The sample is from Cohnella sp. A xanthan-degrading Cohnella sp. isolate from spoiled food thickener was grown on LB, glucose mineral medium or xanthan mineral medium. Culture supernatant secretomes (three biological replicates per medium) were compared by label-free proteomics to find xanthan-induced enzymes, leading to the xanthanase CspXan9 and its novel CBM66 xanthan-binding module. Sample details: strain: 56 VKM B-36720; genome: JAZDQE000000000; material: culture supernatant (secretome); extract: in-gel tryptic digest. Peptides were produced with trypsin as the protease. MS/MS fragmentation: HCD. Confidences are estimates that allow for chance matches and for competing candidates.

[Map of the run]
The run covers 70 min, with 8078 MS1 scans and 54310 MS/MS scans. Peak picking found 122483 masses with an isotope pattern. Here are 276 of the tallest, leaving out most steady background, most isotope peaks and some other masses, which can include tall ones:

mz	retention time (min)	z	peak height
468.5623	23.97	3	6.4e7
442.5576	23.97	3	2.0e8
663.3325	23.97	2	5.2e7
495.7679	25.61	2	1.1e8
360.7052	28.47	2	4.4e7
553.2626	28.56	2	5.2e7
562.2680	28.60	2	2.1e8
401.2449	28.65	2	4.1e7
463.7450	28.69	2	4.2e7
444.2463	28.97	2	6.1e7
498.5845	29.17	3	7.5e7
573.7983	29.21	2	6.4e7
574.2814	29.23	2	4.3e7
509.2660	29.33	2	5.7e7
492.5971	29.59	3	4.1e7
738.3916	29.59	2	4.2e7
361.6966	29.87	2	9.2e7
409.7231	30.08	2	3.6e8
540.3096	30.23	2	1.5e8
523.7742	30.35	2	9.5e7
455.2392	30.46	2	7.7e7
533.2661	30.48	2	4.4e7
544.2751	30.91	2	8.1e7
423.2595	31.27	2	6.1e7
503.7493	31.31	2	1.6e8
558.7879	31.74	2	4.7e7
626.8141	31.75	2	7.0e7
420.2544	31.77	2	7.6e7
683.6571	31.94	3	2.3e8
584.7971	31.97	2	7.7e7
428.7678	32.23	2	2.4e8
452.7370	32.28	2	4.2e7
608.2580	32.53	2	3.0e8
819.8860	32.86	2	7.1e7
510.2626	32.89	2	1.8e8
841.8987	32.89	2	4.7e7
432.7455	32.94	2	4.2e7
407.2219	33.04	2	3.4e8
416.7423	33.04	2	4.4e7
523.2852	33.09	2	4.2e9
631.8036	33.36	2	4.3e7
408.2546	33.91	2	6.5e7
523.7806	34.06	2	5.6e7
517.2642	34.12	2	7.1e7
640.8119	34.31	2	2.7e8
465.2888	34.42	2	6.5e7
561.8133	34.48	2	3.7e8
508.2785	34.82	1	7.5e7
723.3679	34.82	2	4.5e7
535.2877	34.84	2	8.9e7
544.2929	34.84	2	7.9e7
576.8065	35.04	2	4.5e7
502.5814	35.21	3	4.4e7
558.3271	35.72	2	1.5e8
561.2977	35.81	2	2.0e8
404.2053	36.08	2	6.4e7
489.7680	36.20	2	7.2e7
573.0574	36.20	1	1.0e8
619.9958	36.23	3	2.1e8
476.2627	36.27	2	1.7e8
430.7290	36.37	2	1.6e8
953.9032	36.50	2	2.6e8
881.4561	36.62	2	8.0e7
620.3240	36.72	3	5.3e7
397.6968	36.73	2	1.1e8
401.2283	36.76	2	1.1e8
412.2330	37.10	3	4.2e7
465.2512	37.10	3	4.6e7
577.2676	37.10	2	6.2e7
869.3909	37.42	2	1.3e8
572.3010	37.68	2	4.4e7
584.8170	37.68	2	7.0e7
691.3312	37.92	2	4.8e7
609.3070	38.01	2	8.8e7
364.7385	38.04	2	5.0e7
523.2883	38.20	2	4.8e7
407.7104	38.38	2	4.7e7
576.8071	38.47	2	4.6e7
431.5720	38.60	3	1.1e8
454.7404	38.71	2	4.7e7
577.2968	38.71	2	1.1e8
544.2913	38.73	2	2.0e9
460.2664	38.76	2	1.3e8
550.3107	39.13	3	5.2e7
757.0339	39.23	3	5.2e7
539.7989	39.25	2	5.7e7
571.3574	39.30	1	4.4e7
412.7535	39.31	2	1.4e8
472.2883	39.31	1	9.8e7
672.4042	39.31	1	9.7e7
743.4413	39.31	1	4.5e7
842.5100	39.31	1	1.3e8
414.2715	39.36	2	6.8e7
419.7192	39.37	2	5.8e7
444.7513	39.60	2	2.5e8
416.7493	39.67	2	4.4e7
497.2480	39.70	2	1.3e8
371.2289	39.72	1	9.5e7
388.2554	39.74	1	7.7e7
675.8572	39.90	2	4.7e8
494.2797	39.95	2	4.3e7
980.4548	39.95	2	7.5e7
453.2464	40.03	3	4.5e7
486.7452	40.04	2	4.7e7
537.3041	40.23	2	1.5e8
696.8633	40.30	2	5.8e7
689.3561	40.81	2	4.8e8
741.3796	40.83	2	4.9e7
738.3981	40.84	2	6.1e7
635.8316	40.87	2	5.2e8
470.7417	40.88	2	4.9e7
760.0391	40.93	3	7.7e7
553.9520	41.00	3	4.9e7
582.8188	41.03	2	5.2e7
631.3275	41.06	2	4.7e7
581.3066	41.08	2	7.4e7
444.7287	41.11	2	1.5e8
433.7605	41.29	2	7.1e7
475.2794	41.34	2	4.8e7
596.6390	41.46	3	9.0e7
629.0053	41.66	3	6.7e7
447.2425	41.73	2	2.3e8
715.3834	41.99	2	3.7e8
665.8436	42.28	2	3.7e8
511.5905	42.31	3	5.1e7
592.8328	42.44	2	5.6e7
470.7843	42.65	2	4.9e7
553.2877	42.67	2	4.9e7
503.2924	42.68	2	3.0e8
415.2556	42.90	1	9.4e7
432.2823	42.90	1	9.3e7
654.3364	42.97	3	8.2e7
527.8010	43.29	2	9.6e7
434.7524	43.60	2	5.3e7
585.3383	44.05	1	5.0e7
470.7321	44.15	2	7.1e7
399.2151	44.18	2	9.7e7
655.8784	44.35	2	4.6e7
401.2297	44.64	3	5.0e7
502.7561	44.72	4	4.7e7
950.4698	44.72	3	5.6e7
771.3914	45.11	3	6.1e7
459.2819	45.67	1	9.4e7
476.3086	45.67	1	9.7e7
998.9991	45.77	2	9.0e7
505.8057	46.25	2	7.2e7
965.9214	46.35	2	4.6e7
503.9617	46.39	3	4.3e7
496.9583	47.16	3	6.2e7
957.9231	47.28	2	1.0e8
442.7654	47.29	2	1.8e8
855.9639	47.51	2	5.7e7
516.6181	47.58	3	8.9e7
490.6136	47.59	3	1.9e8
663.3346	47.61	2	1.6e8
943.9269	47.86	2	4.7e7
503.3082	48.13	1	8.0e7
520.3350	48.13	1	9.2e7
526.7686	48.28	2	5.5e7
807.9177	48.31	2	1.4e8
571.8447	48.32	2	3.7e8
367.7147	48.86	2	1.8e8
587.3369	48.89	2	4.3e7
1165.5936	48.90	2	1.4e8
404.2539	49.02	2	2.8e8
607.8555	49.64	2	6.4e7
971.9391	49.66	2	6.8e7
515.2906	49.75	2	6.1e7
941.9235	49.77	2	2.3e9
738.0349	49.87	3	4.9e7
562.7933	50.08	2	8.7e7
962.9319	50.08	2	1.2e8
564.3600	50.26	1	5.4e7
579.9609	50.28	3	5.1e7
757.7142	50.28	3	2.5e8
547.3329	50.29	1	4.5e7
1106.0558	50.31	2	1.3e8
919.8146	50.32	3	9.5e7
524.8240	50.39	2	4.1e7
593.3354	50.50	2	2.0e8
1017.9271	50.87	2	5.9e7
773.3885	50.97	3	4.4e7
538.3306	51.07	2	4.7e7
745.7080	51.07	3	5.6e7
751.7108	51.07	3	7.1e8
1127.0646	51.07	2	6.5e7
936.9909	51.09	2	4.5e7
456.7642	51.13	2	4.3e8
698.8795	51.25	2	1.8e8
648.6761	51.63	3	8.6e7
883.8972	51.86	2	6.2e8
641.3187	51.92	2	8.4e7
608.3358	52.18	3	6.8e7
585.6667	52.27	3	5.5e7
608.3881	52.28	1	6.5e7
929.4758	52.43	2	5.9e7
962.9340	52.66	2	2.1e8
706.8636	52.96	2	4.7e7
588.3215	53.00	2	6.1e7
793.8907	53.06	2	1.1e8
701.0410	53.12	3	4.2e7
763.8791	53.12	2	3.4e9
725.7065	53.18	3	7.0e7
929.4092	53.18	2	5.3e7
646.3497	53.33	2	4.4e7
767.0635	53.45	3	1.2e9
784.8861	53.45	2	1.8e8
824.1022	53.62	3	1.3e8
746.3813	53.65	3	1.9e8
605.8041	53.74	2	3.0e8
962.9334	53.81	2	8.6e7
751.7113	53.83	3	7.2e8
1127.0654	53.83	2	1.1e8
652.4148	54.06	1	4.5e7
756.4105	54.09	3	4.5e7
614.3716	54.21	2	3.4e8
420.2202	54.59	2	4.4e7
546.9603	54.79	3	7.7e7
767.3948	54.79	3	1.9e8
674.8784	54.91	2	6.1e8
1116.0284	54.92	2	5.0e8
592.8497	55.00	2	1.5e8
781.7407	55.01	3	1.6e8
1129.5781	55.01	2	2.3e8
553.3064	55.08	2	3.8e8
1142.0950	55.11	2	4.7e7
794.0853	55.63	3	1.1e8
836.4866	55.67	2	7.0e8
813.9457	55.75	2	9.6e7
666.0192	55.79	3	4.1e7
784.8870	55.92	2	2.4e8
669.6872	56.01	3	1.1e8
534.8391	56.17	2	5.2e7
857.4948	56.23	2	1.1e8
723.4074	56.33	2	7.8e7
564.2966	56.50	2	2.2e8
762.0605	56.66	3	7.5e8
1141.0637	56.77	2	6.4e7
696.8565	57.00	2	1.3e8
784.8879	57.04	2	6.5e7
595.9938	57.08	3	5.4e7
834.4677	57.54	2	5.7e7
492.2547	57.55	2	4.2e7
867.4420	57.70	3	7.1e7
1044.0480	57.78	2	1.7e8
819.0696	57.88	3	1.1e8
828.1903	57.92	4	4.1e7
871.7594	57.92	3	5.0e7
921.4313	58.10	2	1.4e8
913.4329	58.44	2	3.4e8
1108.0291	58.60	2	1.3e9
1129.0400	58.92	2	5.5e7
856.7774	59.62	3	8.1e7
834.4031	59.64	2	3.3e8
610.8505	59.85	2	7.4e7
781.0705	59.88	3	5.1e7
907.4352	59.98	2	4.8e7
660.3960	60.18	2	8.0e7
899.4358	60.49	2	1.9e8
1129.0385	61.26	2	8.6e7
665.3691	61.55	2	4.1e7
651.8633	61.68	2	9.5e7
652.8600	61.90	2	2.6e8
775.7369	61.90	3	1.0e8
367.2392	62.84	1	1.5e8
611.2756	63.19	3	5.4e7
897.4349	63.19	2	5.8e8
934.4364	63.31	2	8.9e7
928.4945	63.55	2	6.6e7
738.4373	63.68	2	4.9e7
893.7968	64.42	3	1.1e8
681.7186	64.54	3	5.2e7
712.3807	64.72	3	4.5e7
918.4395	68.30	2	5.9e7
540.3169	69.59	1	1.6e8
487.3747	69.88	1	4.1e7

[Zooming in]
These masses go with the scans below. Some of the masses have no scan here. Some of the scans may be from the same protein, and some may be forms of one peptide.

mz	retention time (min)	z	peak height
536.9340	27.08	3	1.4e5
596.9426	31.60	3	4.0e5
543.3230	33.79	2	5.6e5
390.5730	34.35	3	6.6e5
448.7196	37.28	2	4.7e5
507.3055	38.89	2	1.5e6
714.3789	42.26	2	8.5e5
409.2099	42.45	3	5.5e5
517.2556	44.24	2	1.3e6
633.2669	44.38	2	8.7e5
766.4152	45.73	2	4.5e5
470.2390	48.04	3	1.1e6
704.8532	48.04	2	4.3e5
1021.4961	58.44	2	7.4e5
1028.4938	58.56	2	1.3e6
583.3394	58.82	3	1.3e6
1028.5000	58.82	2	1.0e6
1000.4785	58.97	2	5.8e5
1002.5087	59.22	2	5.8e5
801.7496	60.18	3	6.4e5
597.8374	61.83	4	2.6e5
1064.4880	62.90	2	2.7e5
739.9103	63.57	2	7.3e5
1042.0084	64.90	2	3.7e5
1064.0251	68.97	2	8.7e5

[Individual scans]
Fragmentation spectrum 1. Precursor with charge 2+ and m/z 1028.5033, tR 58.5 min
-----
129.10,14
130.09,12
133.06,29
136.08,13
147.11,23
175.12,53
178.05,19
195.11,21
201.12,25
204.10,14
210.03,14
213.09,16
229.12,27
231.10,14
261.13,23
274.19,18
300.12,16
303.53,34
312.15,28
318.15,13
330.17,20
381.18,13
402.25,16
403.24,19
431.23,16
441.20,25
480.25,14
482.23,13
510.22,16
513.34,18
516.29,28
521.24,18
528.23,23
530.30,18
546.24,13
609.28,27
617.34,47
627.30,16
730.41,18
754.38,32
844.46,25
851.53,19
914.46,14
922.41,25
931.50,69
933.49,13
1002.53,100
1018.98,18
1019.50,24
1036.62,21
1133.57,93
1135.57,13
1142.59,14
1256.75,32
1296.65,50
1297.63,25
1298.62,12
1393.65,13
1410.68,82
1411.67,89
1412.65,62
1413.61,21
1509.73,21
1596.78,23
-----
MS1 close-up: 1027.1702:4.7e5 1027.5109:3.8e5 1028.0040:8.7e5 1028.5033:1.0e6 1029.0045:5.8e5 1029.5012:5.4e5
Possible identities:
1. DLTESVNYMASNLTNQVR isolated at M+1 | 0.99
Peak assignments: [(1002.53, "y9"), (1133.57, "y10"), (1410.68, "y12"), (931.50, "y8"), (175.12, "y1"), (1296.65, "y11"), (617.34, "y5"), (516.29, "y4"), (312.15, "b3-H2O"), (229.12, "b2"), (922.41, "b8"), (844.46, "y7"), (201.12, "a2"), (441.20, "b4-H2O"), (528.23, "b5-H2O"), (1596.78, "y14"), (330.17, "b3"), (274.19, "y2"), (1018.98, "prec-H2O(2+)"), (730.41, "y6"), (213.09, "internal TE-H2O"), (402.25, "y3"), (627.30, "b6-H2O"), (231.10, "internal TE"), (914.46, "y8-NH3"), (136.08, "immonium Y"), (1393.65, "y12-NH3"), (546.24, "b5")]

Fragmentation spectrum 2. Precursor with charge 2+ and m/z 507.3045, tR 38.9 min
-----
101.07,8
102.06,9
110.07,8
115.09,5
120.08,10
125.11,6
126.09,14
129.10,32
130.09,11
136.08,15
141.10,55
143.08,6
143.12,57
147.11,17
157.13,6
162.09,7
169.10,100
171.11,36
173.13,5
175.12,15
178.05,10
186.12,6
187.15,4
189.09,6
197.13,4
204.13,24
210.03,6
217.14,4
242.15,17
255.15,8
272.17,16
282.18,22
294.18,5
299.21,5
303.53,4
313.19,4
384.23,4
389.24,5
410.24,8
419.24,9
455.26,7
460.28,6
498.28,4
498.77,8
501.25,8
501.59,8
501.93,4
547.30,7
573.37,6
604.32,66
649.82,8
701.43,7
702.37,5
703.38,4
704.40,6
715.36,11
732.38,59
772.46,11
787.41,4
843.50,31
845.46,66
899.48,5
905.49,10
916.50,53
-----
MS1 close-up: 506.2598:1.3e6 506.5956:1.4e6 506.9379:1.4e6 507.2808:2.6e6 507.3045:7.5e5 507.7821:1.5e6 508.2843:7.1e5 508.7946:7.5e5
Possible identities:
1. AVAAQIAIEK | 0.99
Peak assignments: [(143.12, "a2"), (171.11, "b2"), (129.10, "y1-H2O"), (843.50, "y8"), (147.11, "y1"), (242.15, "b3"), (772.46, "y7"), (130.09, "y1-NH3"), (102.06, "immonium E"), (101.07, "immonium Q"), (701.43, "y6"), (460.28, "y4"), (573.37, "y5"), (389.24, "y3"), (384.23, "internal AAQI"), (313.19, "b4")]

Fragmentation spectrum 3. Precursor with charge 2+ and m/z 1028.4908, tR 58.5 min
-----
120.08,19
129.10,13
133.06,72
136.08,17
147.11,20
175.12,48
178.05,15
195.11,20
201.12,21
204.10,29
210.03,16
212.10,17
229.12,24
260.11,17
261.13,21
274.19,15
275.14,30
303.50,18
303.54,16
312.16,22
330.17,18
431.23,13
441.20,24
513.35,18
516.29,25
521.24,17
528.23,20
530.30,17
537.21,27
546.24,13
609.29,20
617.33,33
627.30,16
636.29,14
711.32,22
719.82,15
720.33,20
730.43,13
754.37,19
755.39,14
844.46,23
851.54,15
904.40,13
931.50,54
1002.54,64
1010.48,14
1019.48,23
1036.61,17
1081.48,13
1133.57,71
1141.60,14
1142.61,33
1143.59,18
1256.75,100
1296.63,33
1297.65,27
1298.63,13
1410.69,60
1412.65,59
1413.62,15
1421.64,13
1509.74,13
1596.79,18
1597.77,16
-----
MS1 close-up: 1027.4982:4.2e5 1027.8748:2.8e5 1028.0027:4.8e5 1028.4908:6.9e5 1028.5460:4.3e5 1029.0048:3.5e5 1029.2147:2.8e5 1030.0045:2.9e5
Possible identities:
1. DLTESVNYMASNLTNQVR isolated at M+1 | 0.90
Peak assignments: [(1133.57, "y10"), (1002.54, "y9"), (1410.69, "y12"), (931.50, "y8"), (175.12, "y1"), (617.33, "y5"), (1296.63, "y11"), (516.29, "y4"), (229.12, "b2"), (441.20, "b4-H2O"), (844.46, "y7"), (1019.48, "prec-NH3(2+)"), (312.16, "b3-H2O"), (201.12, "a2"), (528.23, "b5-H2O"), (330.17, "b3"), (1596.79, "y14"), (136.08, "immonium Y"), (627.30, "b6-H2O"), (274.19, "y2"), (755.39, "y13(2+)"), (1509.74, "y13"), (1421.64, "b13-NH3"), (546.24, "b5"), (904.40, "b8-H2O"), (730.43, "y6")]

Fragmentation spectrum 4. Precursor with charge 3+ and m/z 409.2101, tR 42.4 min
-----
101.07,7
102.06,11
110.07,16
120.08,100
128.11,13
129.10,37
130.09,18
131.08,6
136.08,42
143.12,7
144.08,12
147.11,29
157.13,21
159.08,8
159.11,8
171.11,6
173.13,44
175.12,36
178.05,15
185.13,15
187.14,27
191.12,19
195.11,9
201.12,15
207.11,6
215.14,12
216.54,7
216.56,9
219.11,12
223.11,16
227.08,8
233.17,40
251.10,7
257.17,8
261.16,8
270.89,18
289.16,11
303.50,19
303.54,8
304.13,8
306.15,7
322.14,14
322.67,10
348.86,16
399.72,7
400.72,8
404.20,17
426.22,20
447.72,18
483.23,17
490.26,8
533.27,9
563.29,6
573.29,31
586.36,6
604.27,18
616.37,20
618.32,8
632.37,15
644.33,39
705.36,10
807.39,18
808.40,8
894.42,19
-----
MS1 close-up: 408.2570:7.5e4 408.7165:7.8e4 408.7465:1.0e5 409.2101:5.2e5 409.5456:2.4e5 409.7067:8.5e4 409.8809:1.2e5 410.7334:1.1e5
Possible identities:
1. LFASYAFHNR | 0.99
Peak assignments: [(120.08, "immonium F"), (136.08, "immonium Y"), (233.17, "a2"), (644.33, "y5"), (175.12, "y1"), (573.29, "y4"), (426.22, "y3"), (191.12, "internal FA-CO"), (894.42, "y7"), (447.72, "y7(2+)"), (807.39, "y6"), (404.20, "y6(2+)"), (483.23, "y8(2+)"), (223.11, "internal SY-CO"), (110.07, "immonium H"), (322.14, "internal ASY"), (219.11, "internal FA"), (289.16, "y2"), (322.67, "y5(2+)"), (159.08, "internal AS"), (304.13, "internal ASY-H2O"), (261.16, "b2"), (251.10, "internal SY"), (306.15, "internal FAS"), (131.08, "internal AS-CO")]

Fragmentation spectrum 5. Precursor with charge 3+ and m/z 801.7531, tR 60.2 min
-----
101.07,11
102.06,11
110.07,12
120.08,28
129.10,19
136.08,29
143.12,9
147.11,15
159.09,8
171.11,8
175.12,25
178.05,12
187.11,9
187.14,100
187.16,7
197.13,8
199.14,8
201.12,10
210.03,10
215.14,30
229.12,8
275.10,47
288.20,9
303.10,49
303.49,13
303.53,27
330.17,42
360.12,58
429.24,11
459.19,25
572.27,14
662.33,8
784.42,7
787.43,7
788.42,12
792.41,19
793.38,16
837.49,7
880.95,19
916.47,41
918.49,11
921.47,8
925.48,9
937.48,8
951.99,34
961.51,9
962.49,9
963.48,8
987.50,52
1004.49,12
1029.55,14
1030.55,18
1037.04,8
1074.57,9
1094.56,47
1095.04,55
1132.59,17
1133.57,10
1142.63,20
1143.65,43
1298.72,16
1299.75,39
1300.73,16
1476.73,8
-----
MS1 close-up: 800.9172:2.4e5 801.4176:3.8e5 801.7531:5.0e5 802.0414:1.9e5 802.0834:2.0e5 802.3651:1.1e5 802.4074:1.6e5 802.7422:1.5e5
Possible identities:
1. TIDVAAAGEVETLKDNINEMIR isolated at M+1 | 0.99
Peak assignments: [(187.14, "a2"), (987.50, "y18(2+)"), (1094.56, "y20(2+)"), (330.17, "b3"), (916.47, "y16(2+)"), (951.99, "y17(2+)"), (215.14, "b2"), (175.12, "y1"), (880.95, "y15(2+)"), (1132.59, "y9"), (1004.49, "y8"), (429.24, "b4"), (102.06, "immonium E"), (288.20, "y2"), (662.33, "y5"), (197.13, "b2-H2O"), (1037.04, "y19(2+)")]

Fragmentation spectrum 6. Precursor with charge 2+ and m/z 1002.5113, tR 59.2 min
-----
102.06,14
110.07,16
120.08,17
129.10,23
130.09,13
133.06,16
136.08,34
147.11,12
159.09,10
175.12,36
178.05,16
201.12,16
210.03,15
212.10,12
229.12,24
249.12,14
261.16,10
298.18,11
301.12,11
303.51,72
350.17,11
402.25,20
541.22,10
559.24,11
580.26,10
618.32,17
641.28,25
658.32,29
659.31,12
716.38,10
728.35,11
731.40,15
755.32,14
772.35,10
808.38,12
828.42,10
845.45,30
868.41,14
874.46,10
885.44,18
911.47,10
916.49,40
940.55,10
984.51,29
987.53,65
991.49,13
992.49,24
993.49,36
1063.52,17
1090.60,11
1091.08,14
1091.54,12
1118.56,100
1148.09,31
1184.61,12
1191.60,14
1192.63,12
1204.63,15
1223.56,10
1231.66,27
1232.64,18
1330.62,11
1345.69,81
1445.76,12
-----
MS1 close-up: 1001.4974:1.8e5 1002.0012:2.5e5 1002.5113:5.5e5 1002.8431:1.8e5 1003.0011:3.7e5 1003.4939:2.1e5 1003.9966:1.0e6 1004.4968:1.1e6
Possible identities:
1. DLTDNVNIMAANLTDQVR isolated at M+1 | 0.90
Peak assignments: [(1118.56, "y10"), (1345.69, "y12"), (987.53, "y9"), (916.49, "y8"), (993.49, "prec-NH3(2+)"), (175.12, "y1"), (845.45, "y7"), (658.32, "b6"), (1231.66, "y11"), (641.28, "b6-NH3"), (229.12, "b2"), (402.25, "y3"), (885.44, "b8"), (618.32, "y5"), (201.12, "a2"), (731.40, "y6"), (868.41, "b8-NH3"), (755.32, "b7-NH3"), (559.24, "b5"), (828.42, "y7-NH3"), (772.35, "b7"), (541.22, "b5-H2O")]

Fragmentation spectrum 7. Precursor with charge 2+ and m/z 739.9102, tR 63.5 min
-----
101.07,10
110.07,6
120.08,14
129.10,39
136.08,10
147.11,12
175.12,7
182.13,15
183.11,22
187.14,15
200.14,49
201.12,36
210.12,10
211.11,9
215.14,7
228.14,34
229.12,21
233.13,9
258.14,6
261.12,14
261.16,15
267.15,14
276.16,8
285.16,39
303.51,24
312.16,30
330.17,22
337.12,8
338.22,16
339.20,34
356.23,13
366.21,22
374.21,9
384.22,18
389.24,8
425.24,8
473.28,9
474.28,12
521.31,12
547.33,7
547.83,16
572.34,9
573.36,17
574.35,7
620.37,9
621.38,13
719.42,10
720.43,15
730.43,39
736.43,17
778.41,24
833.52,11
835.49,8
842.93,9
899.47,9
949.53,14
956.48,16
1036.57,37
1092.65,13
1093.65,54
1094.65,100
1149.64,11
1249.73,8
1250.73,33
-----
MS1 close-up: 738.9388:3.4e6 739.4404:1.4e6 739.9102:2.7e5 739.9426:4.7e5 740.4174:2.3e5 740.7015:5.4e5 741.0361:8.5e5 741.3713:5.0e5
Possible identities:
1. DLTLSNVYALIEK | 0.99
Peak assignments: [(129.10, "y1-H2O"), (1036.57, "y9"), (201.12, "a2"), (312.16, "b3-H2O"), (330.17, "b3"), (229.12, "b2"), (736.43, "y6"), (573.36, "y5"), (949.53, "y8"), (147.11, "y1"), (1149.64, "y10"), (136.08, "immonium Y"), (211.11, "b2-H2O"), (389.24, "y3"), (835.49, "y7"), (276.16, "y2"), (425.24, "b4-H2O"), (258.14, "y2-H2O")]

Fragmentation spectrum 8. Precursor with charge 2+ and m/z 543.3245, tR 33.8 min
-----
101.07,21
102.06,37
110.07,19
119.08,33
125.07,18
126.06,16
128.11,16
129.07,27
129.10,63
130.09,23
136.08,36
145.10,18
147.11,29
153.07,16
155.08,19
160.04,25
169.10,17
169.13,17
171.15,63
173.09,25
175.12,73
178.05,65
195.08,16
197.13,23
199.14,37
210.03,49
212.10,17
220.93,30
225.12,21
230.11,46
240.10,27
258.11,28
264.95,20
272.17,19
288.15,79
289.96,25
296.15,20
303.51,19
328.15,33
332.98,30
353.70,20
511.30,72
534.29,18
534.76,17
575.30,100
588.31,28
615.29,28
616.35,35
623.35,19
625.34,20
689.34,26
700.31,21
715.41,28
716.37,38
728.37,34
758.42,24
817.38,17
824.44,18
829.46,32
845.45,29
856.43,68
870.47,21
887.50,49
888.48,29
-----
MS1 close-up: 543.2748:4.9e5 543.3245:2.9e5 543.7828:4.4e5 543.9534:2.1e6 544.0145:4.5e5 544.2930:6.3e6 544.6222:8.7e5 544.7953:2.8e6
Possible identities:
1. VVTAVANGNLK | 0.75
2. anything else | 0.25
Peak assignments: [(171.15, "a2"), (129.10, "y1-H2O"), (887.50, "y9"), (199.14, "b2"), (616.35, "y6"), (147.11, "y1"), (715.41, "y7"), (130.09, "y1-NH3"), (870.47, "y9-NH3")]

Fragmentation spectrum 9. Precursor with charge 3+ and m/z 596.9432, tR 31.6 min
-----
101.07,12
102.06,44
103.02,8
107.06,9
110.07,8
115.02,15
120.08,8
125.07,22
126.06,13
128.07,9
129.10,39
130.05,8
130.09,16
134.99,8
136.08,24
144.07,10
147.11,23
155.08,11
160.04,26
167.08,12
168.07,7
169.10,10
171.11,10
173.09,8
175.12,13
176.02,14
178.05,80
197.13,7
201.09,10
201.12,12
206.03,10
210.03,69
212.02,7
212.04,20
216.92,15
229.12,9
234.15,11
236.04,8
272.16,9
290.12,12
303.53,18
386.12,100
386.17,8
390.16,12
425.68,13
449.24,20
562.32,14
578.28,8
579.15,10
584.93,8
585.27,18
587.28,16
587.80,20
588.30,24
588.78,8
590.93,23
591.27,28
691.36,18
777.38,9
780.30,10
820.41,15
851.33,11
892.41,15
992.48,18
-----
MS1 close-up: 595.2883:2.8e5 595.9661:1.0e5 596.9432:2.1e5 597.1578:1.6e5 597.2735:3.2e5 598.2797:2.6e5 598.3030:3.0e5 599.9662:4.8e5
Possible identities:
1. QMEAHAEATEELSQSK | 0.90
Peak assignments: [(102.06, "immonium E"), (129.10, "y1-H2O"), (591.27, "prec-NH3(3+)"), (590.93, "prec-H2O(3+)"), (147.11, "y1"), (449.24, "y4"), (691.36, "y6"), (992.48, "y9"), (130.09, "y1-NH3"), (820.41, "y7"), (562.32, "y5"), (425.68, "b8-H2O(2+)"), (101.07, "a1"), (390.16, "b7-H2O(2+)"), (290.12, "b5-H2O(2+)"), (851.33, "b8-NH3"), (234.15, "y2"), (780.30, "b7-NH3"), (173.09, "y3-NH3(2+)"), (110.07, "immonium H")]

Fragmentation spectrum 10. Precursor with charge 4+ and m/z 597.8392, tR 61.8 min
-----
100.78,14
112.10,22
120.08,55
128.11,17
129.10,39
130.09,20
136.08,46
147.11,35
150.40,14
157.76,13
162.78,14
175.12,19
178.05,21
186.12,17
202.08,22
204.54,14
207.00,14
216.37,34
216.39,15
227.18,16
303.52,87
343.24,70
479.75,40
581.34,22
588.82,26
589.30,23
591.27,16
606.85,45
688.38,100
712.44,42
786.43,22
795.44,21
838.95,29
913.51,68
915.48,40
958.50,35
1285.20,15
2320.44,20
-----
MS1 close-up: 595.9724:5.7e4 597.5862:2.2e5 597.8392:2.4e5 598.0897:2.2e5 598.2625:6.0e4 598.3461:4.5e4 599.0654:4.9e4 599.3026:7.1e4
Possible identities:
1. LRDLTLSNVYALIEKAEDPVK isolated at M+1 | 0.90
Peak assignments: [(688.38, "y12(2+)"), (343.24, "y3"), (913.51, "b8"), (136.08, "immonium Y"), (606.85, "y11(2+)"), (712.44, "b6"), (915.48, "y8"), (129.10, "y1-H2O"), (147.11, "y1"), (202.08, "internal SN"), (581.34, "b5-H2O"), (786.43, "y7"), (130.09, "y1-NH3"), (227.18, "internal LI")]

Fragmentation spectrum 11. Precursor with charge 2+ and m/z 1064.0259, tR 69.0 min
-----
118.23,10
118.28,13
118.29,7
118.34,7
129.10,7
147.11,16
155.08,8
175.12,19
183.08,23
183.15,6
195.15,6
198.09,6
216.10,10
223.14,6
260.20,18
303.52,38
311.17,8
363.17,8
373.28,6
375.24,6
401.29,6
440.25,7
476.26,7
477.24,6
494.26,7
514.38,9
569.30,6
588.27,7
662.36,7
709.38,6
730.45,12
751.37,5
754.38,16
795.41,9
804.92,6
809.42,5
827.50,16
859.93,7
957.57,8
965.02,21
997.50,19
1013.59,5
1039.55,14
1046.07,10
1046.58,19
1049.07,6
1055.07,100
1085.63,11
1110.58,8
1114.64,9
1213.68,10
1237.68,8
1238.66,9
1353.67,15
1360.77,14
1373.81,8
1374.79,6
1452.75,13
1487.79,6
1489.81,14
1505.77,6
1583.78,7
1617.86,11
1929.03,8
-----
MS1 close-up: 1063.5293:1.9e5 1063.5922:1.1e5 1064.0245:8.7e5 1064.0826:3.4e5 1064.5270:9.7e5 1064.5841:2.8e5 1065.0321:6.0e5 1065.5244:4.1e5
Possible identities:
1. NTINTMVDQLSTFASEVTR | 0.99
Peak assignments: [(175.12, "y1"), (997.50, "y9"), (1353.67, "y12"), (1452.75, "y13"), (216.10, "b2"), (1238.66, "y11"), (1110.58, "y10"), (311.17, "b3-H2O"), (662.36, "y6"), (1583.78, "y14"), (375.24, "y3"), (198.09, "b2-H2O"), (809.42, "y7")]

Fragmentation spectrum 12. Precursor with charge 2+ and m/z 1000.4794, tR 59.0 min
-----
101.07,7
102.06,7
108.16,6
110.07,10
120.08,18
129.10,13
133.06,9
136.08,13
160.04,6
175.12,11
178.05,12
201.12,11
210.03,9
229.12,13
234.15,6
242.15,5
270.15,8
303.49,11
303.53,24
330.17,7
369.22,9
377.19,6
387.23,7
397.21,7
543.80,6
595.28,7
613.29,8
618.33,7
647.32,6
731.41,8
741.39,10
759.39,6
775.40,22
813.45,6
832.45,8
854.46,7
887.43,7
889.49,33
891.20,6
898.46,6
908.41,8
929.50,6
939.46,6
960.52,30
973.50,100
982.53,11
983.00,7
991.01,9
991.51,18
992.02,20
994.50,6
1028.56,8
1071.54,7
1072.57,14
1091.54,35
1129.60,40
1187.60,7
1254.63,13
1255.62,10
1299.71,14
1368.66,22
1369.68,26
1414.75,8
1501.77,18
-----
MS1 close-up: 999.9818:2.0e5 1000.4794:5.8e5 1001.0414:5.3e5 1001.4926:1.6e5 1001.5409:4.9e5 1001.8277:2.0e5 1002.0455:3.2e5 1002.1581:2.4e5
Possible identities:
1. DLTDSVNFM[Oxidation]AGTLTDQVR isolated at M+1 | 0.99
Peak assignments: [(889.49, "y8"), (960.52, "y9"), (1369.68, "y12+i"), (1368.66, "y12"), (120.08, "immonium F"), (229.12, "b2"), (1254.63, "y11"), (175.12, "y1"), (201.12, "a2"), (731.41, "y6"), (832.45, "y7"), (613.29, "b6-H2O"), (330.17, "b3"), (618.33, "y5"), (101.07, "immonium Q")]

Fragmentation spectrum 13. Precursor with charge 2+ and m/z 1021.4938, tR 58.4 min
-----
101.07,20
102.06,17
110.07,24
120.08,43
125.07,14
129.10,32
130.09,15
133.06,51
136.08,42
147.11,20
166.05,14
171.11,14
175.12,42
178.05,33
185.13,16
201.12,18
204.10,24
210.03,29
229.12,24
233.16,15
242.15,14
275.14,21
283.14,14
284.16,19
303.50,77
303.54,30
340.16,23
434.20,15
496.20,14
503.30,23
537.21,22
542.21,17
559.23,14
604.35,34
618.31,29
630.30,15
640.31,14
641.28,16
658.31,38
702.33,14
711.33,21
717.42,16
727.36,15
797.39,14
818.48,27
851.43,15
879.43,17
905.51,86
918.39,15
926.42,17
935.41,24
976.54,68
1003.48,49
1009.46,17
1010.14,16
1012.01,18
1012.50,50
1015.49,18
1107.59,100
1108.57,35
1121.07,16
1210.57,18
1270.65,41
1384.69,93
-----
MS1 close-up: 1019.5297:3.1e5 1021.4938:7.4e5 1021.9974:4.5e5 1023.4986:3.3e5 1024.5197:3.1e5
Possible identities:
1. DLTDNVNYMASTLTTQVR | 0.90
Peak assignments: [(1107.59, "y10"), (1384.69, "y12"), (905.51, "y8"), (976.54, "y9"), (1012.50, "prec-H2O(2+)"), (175.12, "y1"), (136.08, "immonium Y"), (1270.65, "y11"), (658.31, "b6"), (604.35, "y5"), (818.48, "y7"), (229.12, "b2"), (935.41, "b8"), (503.30, "y4"), (101.07, "immonium Q"), (201.12, "a2"), (542.21, "b5-NH3"), (641.28, "b6-NH3"), (717.42, "y6"), (918.39, "b8-NH3"), (559.23, "b5")]

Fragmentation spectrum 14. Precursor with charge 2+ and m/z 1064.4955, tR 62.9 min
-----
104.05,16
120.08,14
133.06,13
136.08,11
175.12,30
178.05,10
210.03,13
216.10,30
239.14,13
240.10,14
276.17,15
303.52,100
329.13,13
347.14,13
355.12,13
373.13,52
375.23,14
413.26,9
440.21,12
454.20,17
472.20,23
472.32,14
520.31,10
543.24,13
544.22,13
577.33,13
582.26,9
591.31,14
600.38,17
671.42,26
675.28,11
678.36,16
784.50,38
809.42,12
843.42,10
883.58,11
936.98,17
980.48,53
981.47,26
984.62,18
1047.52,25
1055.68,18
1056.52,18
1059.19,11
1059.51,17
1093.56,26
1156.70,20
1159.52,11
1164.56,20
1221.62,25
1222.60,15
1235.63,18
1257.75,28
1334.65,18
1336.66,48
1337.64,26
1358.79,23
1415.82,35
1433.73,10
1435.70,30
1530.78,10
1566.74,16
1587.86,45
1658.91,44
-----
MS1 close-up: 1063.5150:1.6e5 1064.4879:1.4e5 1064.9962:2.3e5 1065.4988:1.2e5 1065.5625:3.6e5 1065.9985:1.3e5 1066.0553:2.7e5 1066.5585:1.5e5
Possible identities:
1. NTMNTMVDQLGNFASEVTR | 0.99
Peak assignments: [(980.48, "y9"), (1336.66, "y12"), (175.12, "y1"), (216.10, "b2"), (1435.70, "y13"), (1093.56, "y10"), (1221.62, "y11"), (1566.74, "y14"), (104.05, "immonium M"), (276.17, "y2"), (375.23, "y3"), (120.08, "immonium F"), (591.31, "y5"), (329.13, "b3-H2O"), (544.22, "b5-H2O"), (347.14, "b3"), (809.42, "y7")]

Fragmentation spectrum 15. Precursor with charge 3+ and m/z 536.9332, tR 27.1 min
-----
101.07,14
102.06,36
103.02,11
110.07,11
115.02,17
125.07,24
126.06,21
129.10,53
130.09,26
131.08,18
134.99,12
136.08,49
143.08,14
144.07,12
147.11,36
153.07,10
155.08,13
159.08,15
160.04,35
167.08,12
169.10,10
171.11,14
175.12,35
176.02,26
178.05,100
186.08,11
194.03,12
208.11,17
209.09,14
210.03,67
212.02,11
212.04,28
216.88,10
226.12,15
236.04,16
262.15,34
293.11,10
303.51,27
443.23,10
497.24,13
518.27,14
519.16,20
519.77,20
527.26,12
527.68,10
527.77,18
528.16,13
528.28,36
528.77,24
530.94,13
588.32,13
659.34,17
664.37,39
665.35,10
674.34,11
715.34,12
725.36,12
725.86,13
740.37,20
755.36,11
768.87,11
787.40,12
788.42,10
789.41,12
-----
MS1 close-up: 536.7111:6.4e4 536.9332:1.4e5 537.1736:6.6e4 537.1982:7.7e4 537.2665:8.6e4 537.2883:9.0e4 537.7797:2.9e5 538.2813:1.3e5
Possible identities:
1. ASYEQNKQAADNLR isolated at M+1 | 0.75
2. anything else | 0.25
Peak assignments: [(136.08, "immonium Y"), (102.06, "immonium E"), (175.12, "y1"), (131.08, "a2"), (659.34, "y6"), (159.08, "b2"), (101.07, "immonium Q"), (725.86, "y12(2+)+i"), (588.32, "y5"), (725.36, "y12(2+)"), (787.40, "y7"), (768.87, "y13(2+)")]

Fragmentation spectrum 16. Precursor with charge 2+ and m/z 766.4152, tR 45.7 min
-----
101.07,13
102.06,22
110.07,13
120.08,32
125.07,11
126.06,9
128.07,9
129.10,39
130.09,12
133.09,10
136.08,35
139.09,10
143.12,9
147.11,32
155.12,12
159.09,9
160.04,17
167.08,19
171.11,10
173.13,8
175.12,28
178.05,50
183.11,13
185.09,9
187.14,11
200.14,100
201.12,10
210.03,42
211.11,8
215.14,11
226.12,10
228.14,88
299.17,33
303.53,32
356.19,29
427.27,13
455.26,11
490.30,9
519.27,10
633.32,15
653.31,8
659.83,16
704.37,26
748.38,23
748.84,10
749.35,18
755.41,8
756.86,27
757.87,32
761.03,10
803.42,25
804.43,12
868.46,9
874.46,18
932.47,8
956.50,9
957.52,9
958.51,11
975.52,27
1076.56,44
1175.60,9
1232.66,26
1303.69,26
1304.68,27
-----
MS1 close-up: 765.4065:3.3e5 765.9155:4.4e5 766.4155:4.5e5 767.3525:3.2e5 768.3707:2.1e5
Possible identities:
1. NIAGVTTAVANGDLSK isolated at M+1 | 0.99
Peak assignments: [(200.14, "a2"), (228.14, "b2"), (1076.56, "y11"), (129.10, "y1-H2O"), (299.17, "b3"), (147.11, "y1"), (356.19, "b4"), (1304.68, "y14+i"), (975.52, "y10"), (1303.69, "y14"), (1232.66, "y13"), (704.37, "y7"), (803.42, "y8"), (874.46, "y9"), (633.32, "y6"), (183.11, "internal VT-H2O"), (427.27, "a5"), (130.09, "y1-NH3"), (455.26, "b5"), (958.51, "y10-H2O+i"), (201.12, "internal VT"), (171.11, "internal AV"), (519.27, "y5"), (143.12, "internal AV-CO"), (957.52, "y10-H2O"), (173.13, "internal VT-CO"), (211.11, "b2-NH3")]

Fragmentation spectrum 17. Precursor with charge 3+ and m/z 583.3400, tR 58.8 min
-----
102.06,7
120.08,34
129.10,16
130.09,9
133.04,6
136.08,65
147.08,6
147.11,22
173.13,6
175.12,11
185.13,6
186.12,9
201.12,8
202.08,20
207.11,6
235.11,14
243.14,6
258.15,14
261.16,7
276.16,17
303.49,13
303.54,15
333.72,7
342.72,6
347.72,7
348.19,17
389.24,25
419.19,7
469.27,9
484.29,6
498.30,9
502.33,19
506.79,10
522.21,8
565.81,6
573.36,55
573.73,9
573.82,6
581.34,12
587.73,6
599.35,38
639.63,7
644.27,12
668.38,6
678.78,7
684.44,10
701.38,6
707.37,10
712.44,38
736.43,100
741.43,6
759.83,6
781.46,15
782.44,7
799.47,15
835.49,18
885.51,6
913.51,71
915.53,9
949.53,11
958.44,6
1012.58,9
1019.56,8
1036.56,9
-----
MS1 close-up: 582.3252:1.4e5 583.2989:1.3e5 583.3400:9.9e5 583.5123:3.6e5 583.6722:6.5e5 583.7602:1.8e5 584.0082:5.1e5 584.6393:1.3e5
Relative to scan 7, the neutral mass is about 269.19 Da heavier. The peaks in common include scan 7's y1, y2, y3, y5, y6, y7, y8 and y9. Moved by the same mass: scan 7's b2 to 498.30 (b4 here), b3 to 599.35 (b5 here).
Possible identities:
1. LRDLTLSNVYALIEK | 0.99
Peak assignments: [(736.43, "y6"), (913.51, "b8"), (136.08, "immonium Y"), (573.36, "y5"), (712.44, "b6"), (599.35, "b5"), (389.24, "y3"), (147.11, "y1"), (202.08, "internal SN"), (502.33, "y4"), (835.49, "y7"), (276.16, "y2"), (348.19, "internal YAL"), (129.10, "y1-H2O"), (781.46, "b7-H2O"), (799.47, "b7"), (258.15, "y2-H2O"), (235.11, "internal YA"), (581.34, "b5-H2O"), (949.53, "y8"), (684.44, "a6"), (506.79, "b9(2+)"), (1036.56, "y9"), (130.09, "y1-NH3"), (498.30, "b4"), (1012.58, "b9"), (1019.56, "y9-NH3"), (201.12, "internal LS"), (102.06, "immonium E"), (782.44, "b7-NH3"), (347.72, "b6-H2O(2+)"), (885.51, "a8"), (207.11, "internal YA-CO"), (185.13, "internal AL"), (243.14, "internal IE"), (173.13, "internal LS-CO")]

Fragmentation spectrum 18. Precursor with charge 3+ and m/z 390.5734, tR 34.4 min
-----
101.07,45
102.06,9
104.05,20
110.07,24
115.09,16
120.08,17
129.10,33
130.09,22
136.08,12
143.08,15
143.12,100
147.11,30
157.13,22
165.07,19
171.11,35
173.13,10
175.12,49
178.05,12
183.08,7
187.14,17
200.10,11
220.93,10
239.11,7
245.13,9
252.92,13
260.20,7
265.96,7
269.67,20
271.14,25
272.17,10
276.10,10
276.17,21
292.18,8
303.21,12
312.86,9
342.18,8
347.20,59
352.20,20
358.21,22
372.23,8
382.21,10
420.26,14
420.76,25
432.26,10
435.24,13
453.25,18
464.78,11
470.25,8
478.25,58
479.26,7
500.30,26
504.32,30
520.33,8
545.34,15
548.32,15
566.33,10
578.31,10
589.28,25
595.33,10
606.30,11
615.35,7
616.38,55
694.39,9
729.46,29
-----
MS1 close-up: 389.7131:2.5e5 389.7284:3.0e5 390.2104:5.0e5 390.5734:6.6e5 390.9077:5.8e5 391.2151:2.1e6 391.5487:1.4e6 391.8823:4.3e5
Relative to scan 2, this peptide measures about 156.10 Da heavier. Shared peaks include scan 2's b2. Moved by the same mass: scan 2's y1 to 303.21 (y2 here), y3 to 545.34 (y4 here), y4 to 616.38 (y5 here), y5 to 729.46 (y6 here).
Possible identities:
1. AVAAQIAIEKR | 0.99
Peak assignments: [(143.12, "a2"), (616.38, "y5"), (175.12, "y1"), (101.07, "immonium Q"), (171.11, "b2"), (729.46, "y6"), (500.30, "y9(2+)"), (271.14, "internal AAQ"), (420.76, "y7-NH3(2+)"), (545.34, "y4"), (420.26, "y7-H2O(2+)"), (303.21, "y2"), (464.78, "y8(2+)"), (432.26, "y3"), (102.06, "immonium E")]

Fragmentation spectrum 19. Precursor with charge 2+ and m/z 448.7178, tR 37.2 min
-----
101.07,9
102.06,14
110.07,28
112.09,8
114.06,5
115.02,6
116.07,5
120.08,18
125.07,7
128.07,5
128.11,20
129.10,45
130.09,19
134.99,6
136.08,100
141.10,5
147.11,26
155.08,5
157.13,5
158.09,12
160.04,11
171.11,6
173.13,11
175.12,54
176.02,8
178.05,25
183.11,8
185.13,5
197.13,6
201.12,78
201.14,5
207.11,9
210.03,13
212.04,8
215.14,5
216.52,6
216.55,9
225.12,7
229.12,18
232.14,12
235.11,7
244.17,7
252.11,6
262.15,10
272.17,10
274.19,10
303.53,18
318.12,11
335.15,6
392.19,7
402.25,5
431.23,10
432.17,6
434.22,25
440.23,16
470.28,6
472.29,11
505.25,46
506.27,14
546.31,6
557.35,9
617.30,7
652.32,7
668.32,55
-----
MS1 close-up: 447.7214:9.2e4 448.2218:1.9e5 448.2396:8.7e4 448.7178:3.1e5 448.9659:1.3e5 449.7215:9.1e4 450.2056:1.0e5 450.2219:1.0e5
Possible identities:
1. DLYAVC[Carbamidomethyl]R | 0.80
2. anything else | 0.20
Peak assignments: [(136.08, "immonium Y"), (201.12, "a2"), (668.32, "y5"), (175.12, "y1"), (505.25, "y4"), (434.22, "y3"), (229.12, "b2"), (158.09, "y1-NH3"), (318.12, "y2-NH3"), (207.11, "internal YA-CO"), (112.09, "immonium R-NH3"), (235.11, "internal YA"), (392.19, "b3"), (335.15, "y2"), (171.11, "internal AV")]

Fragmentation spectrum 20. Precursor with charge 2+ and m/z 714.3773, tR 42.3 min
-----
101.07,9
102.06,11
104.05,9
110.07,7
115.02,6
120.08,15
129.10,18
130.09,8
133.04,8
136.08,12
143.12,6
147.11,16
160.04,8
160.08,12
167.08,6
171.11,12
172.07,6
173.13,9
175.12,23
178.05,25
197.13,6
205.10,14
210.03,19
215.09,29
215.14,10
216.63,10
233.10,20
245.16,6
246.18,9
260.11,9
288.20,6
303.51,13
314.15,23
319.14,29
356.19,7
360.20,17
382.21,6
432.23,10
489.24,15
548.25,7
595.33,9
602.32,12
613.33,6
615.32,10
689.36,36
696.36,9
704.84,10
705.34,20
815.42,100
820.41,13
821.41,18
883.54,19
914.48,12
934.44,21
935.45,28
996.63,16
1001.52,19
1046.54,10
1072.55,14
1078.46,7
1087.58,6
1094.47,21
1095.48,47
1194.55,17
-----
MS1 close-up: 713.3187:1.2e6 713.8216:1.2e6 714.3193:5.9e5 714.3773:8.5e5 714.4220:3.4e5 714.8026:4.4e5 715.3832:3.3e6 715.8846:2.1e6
Possible identities:
1. LGGQASVPGAAGTWR | 0.90
Peak assignments: [(815.42, "y8"), (175.12, "y1"), (1001.52, "y10"), (1072.55, "y11"), (914.48, "y9"), (171.11, "b2"), (101.07, "immonium Q"), (595.33, "b7-H2O"), (356.19, "b4"), (613.33, "b7"), (143.12, "a2")]
Probable co-eluting peptide: MTVC[Carbamidomethyl]NMSIEGGAR/2 at m/z 713.32, with b2 233.10, y4 360.20, y5 489.24, y6 602.32, y7 689.36, y8 820.41, y9 934.44, y10 1094.47

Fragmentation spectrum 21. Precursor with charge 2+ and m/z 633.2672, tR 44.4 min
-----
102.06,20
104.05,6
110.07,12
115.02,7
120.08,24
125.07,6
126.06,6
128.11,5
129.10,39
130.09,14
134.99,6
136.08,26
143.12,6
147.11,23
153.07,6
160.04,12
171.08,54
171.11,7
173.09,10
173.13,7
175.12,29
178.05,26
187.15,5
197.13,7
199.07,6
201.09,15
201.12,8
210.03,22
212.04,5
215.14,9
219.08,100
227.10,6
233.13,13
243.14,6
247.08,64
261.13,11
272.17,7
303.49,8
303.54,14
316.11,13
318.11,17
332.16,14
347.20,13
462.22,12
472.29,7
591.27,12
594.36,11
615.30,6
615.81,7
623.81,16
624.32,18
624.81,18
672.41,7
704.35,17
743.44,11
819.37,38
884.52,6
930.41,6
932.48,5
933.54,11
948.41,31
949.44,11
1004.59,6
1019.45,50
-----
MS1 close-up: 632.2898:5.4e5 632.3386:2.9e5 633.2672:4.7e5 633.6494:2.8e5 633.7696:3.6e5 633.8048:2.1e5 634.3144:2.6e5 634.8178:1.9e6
Possible identities:
1. DMAEDLEDAEK | 0.99
Peak assignments: [(219.08, "a2"), (247.08, "b2"), (1019.45, "y9"), (129.10, "y1-H2O"), (819.37, "y7"), (948.41, "y8"), (147.11, "y1"), (102.06, "immonium E"), (318.11, "b3"), (704.35, "y6"), (130.09, "y1-NH3"), (316.11, "internal AED"), (347.20, "y3"), (591.27, "y5"), (462.22, "y4"), (930.41, "y8-H2O"), (104.05, "immonium M")]

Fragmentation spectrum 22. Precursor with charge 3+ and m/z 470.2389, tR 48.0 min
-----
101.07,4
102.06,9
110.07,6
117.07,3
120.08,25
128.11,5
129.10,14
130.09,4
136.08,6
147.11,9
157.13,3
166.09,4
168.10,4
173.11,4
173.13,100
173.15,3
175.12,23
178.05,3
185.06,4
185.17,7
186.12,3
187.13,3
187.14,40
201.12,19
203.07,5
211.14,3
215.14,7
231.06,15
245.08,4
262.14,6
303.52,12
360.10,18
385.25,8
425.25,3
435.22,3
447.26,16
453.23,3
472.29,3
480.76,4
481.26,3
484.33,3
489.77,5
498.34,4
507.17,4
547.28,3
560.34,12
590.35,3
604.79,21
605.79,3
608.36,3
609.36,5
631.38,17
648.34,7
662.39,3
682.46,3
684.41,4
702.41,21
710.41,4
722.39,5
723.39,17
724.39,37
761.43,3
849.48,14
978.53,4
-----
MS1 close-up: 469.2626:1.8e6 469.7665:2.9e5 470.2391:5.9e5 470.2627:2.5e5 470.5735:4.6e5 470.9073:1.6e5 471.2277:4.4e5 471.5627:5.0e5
Possible identities:
1. SLDDEFAALGKDK | 0.99
Peak assignments: [(173.13, "a2"), (120.08, "immonium F"), (604.79, "y11(2+)"), (702.41, "y7"), (201.12, "b2"), (360.10, "internal DDE"), (631.38, "y6"), (447.26, "y4"), (231.06, "internal DD"), (849.48, "y8"), (129.10, "y1-H2O"), (560.34, "y5"), (102.06, "immonium E"), (147.11, "y1"), (262.14, "y2"), (489.77, "y9(2+)"), (203.07, "internal DD-CO"), (130.09, "y1-NH3"), (480.76, "y9-H2O(2+)"), (684.41, "y7-H2O"), (245.08, "internal DE"), (507.17, "internal DDEF"), (978.53, "y9"), (425.25, "y8(2+)"), (481.26, "y9-NH3(2+)"), (547.28, "y10(2+)"), (186.12, "internal GK")]

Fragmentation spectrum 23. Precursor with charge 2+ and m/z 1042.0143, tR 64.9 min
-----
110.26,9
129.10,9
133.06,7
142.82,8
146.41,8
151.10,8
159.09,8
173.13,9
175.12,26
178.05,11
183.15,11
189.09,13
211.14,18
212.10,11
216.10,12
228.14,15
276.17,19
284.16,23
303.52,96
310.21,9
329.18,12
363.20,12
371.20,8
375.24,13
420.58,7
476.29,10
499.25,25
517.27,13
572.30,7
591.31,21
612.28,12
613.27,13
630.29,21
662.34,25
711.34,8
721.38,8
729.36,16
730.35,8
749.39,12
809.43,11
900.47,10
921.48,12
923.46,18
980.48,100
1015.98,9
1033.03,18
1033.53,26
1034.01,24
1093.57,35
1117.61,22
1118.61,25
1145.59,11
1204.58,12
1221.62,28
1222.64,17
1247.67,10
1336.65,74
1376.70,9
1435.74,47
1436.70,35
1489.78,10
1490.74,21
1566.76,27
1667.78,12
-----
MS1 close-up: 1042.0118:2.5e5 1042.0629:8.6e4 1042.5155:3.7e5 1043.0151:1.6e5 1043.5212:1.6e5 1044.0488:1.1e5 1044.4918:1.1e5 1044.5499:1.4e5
Possible identities:
1. STINTMVDQLGNFASEVTR | 0.99
Peak assignments: [(980.48, "y9"), (1336.65, "y12"), (1435.74, "y13"), (1093.57, "y10"), (1221.62, "y11"), (1566.76, "y14"), (175.12, "y1"), (662.34, "y6"), (499.25, "b5-H2O"), (284.16, "b3-H2O"), (591.31, "y5"), (630.29, "b6-H2O"), (276.17, "y2"), (923.46, "y8"), (729.36, "b7-H2O"), (228.14, "internal IN"), (517.27, "b5"), (375.24, "y3"), (189.09, "b2"), (329.18, "internal TIN"), (1204.58, "y11-NH3"), (216.10, "internal NT"), (809.43, "y7"), (730.35, "b7-NH3")]

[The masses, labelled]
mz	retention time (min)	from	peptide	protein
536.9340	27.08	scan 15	ASYEQNKQAADNLR isolated at M+1 (uncertain)	PspA/IM30 family protein (A0ABT6TVK7), if the peptide is right
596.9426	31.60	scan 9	QMEAHAEATEELSQSK	PspA/IM30 family protein (A0ABT6TVK7)
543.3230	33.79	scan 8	VVTAVANGNLK (uncertain)	histidine kinase (A0ABT6TGS6), if the peptide is right
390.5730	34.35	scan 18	AVAAQIAIEKR	PspA/IM30 family protein (A0ABT6TVK7)
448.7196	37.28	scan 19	DLYAVC[Carbamidomethyl]R (uncertain)	histidine kinase (A0ABT6TGS6), if the peptide is right
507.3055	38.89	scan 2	AVAAQIAIEK	PspA/IM30 family protein (A0ABT6TVK7)
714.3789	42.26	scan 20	LGGQASVPGAAGTWR	histidine kinase (A0ABT6TGS6)
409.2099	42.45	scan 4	LFASYAFHNR	histidine kinase (A0ABT6TGS6)
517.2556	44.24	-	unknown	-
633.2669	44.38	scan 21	DMAEDLEDAEK	PspA/IM30 family protein (A0ABT6TVK7)
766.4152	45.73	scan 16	NIAGVTTAVANGDLSK isolated at M+1	histidine kinase (A0ABT6TGS6)
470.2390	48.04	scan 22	SLDDEFAALGKDK	PspA/IM30 family protein (A0ABT6TVK7)
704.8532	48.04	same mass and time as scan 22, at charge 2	SLDDEFAALGKDK	PspA/IM30 family protein (A0ABT6TVK7)
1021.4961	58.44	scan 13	DLTDNVNYMASTLTTQVR	histidine kinase (A0ABT6TGS6)
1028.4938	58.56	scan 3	DLTESVNYMASNLTNQVR isolated at M+1	histidine kinase (A0ABT6TGS6)
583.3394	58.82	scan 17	LRDLTLSNVYALIEK	PspA/IM30 family protein (A0ABT6TVK7)
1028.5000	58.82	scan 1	DLTESVNYMASNLTNQVR isolated at M+1	histidine kinase (A0ABT6TGS6)
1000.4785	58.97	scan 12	DLTDSVNFM[Oxidation]AGTLTDQVR isolated at M+1	histidine kinase (A0ABT6TGS6)
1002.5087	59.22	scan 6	DLTDNVNIMAANLTDQVR isolated at M+1	histidine kinase (A0ABT6TGS6)
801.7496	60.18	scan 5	TIDVAAAGEVETLKDNINEMIR isolated at M+1	histidine kinase (A0ABT6TGS6)
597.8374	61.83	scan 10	LRDLTLSNVYALIEKAEDPVK isolated at M+1	PspA/IM30 family protein (A0ABT6TVK7)
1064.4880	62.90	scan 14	NTMNTMVDQLGNFASEVTR	histidine kinase (A0ABT6TGS6)
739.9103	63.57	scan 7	DLTLSNVYALIEK	PspA/IM30 family protein (A0ABT6TVK7)
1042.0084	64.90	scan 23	STINTMVDQLGNFASEVTR	histidine kinase (A0ABT6TGS6)
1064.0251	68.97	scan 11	NTINTMVDQLSTFASEVTR	histidine kinase (A0ABT6TGS6)

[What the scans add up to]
- Scans 1, 3, 4, 5, 6, 11, 12, 13, 14, 16, 20 and 23: 11 peptides of histidine kinase (KB449_13780, A0ABT6TGS6, Cohnella hashimotonis). These scans cover residues 282-299, 422-440, 466-483, 514-532, 698-716, 760-775, 834-851, 911-943, 960-981 and 1049-1058 of its 1905 residues. Scans 8 and 19 may belong here too.
- Scans 2, 7, 9, 10, 17, 18, 21 and 22: 8 peptides of PspA/IM30 family protein (KB449_35265, A0ABT6TVK7, Cohnella hashimotonis). These scans cover residues 7-27, 35-56, 177-192 and 195-207 of its 222 residues. Scan 15 may belong here too.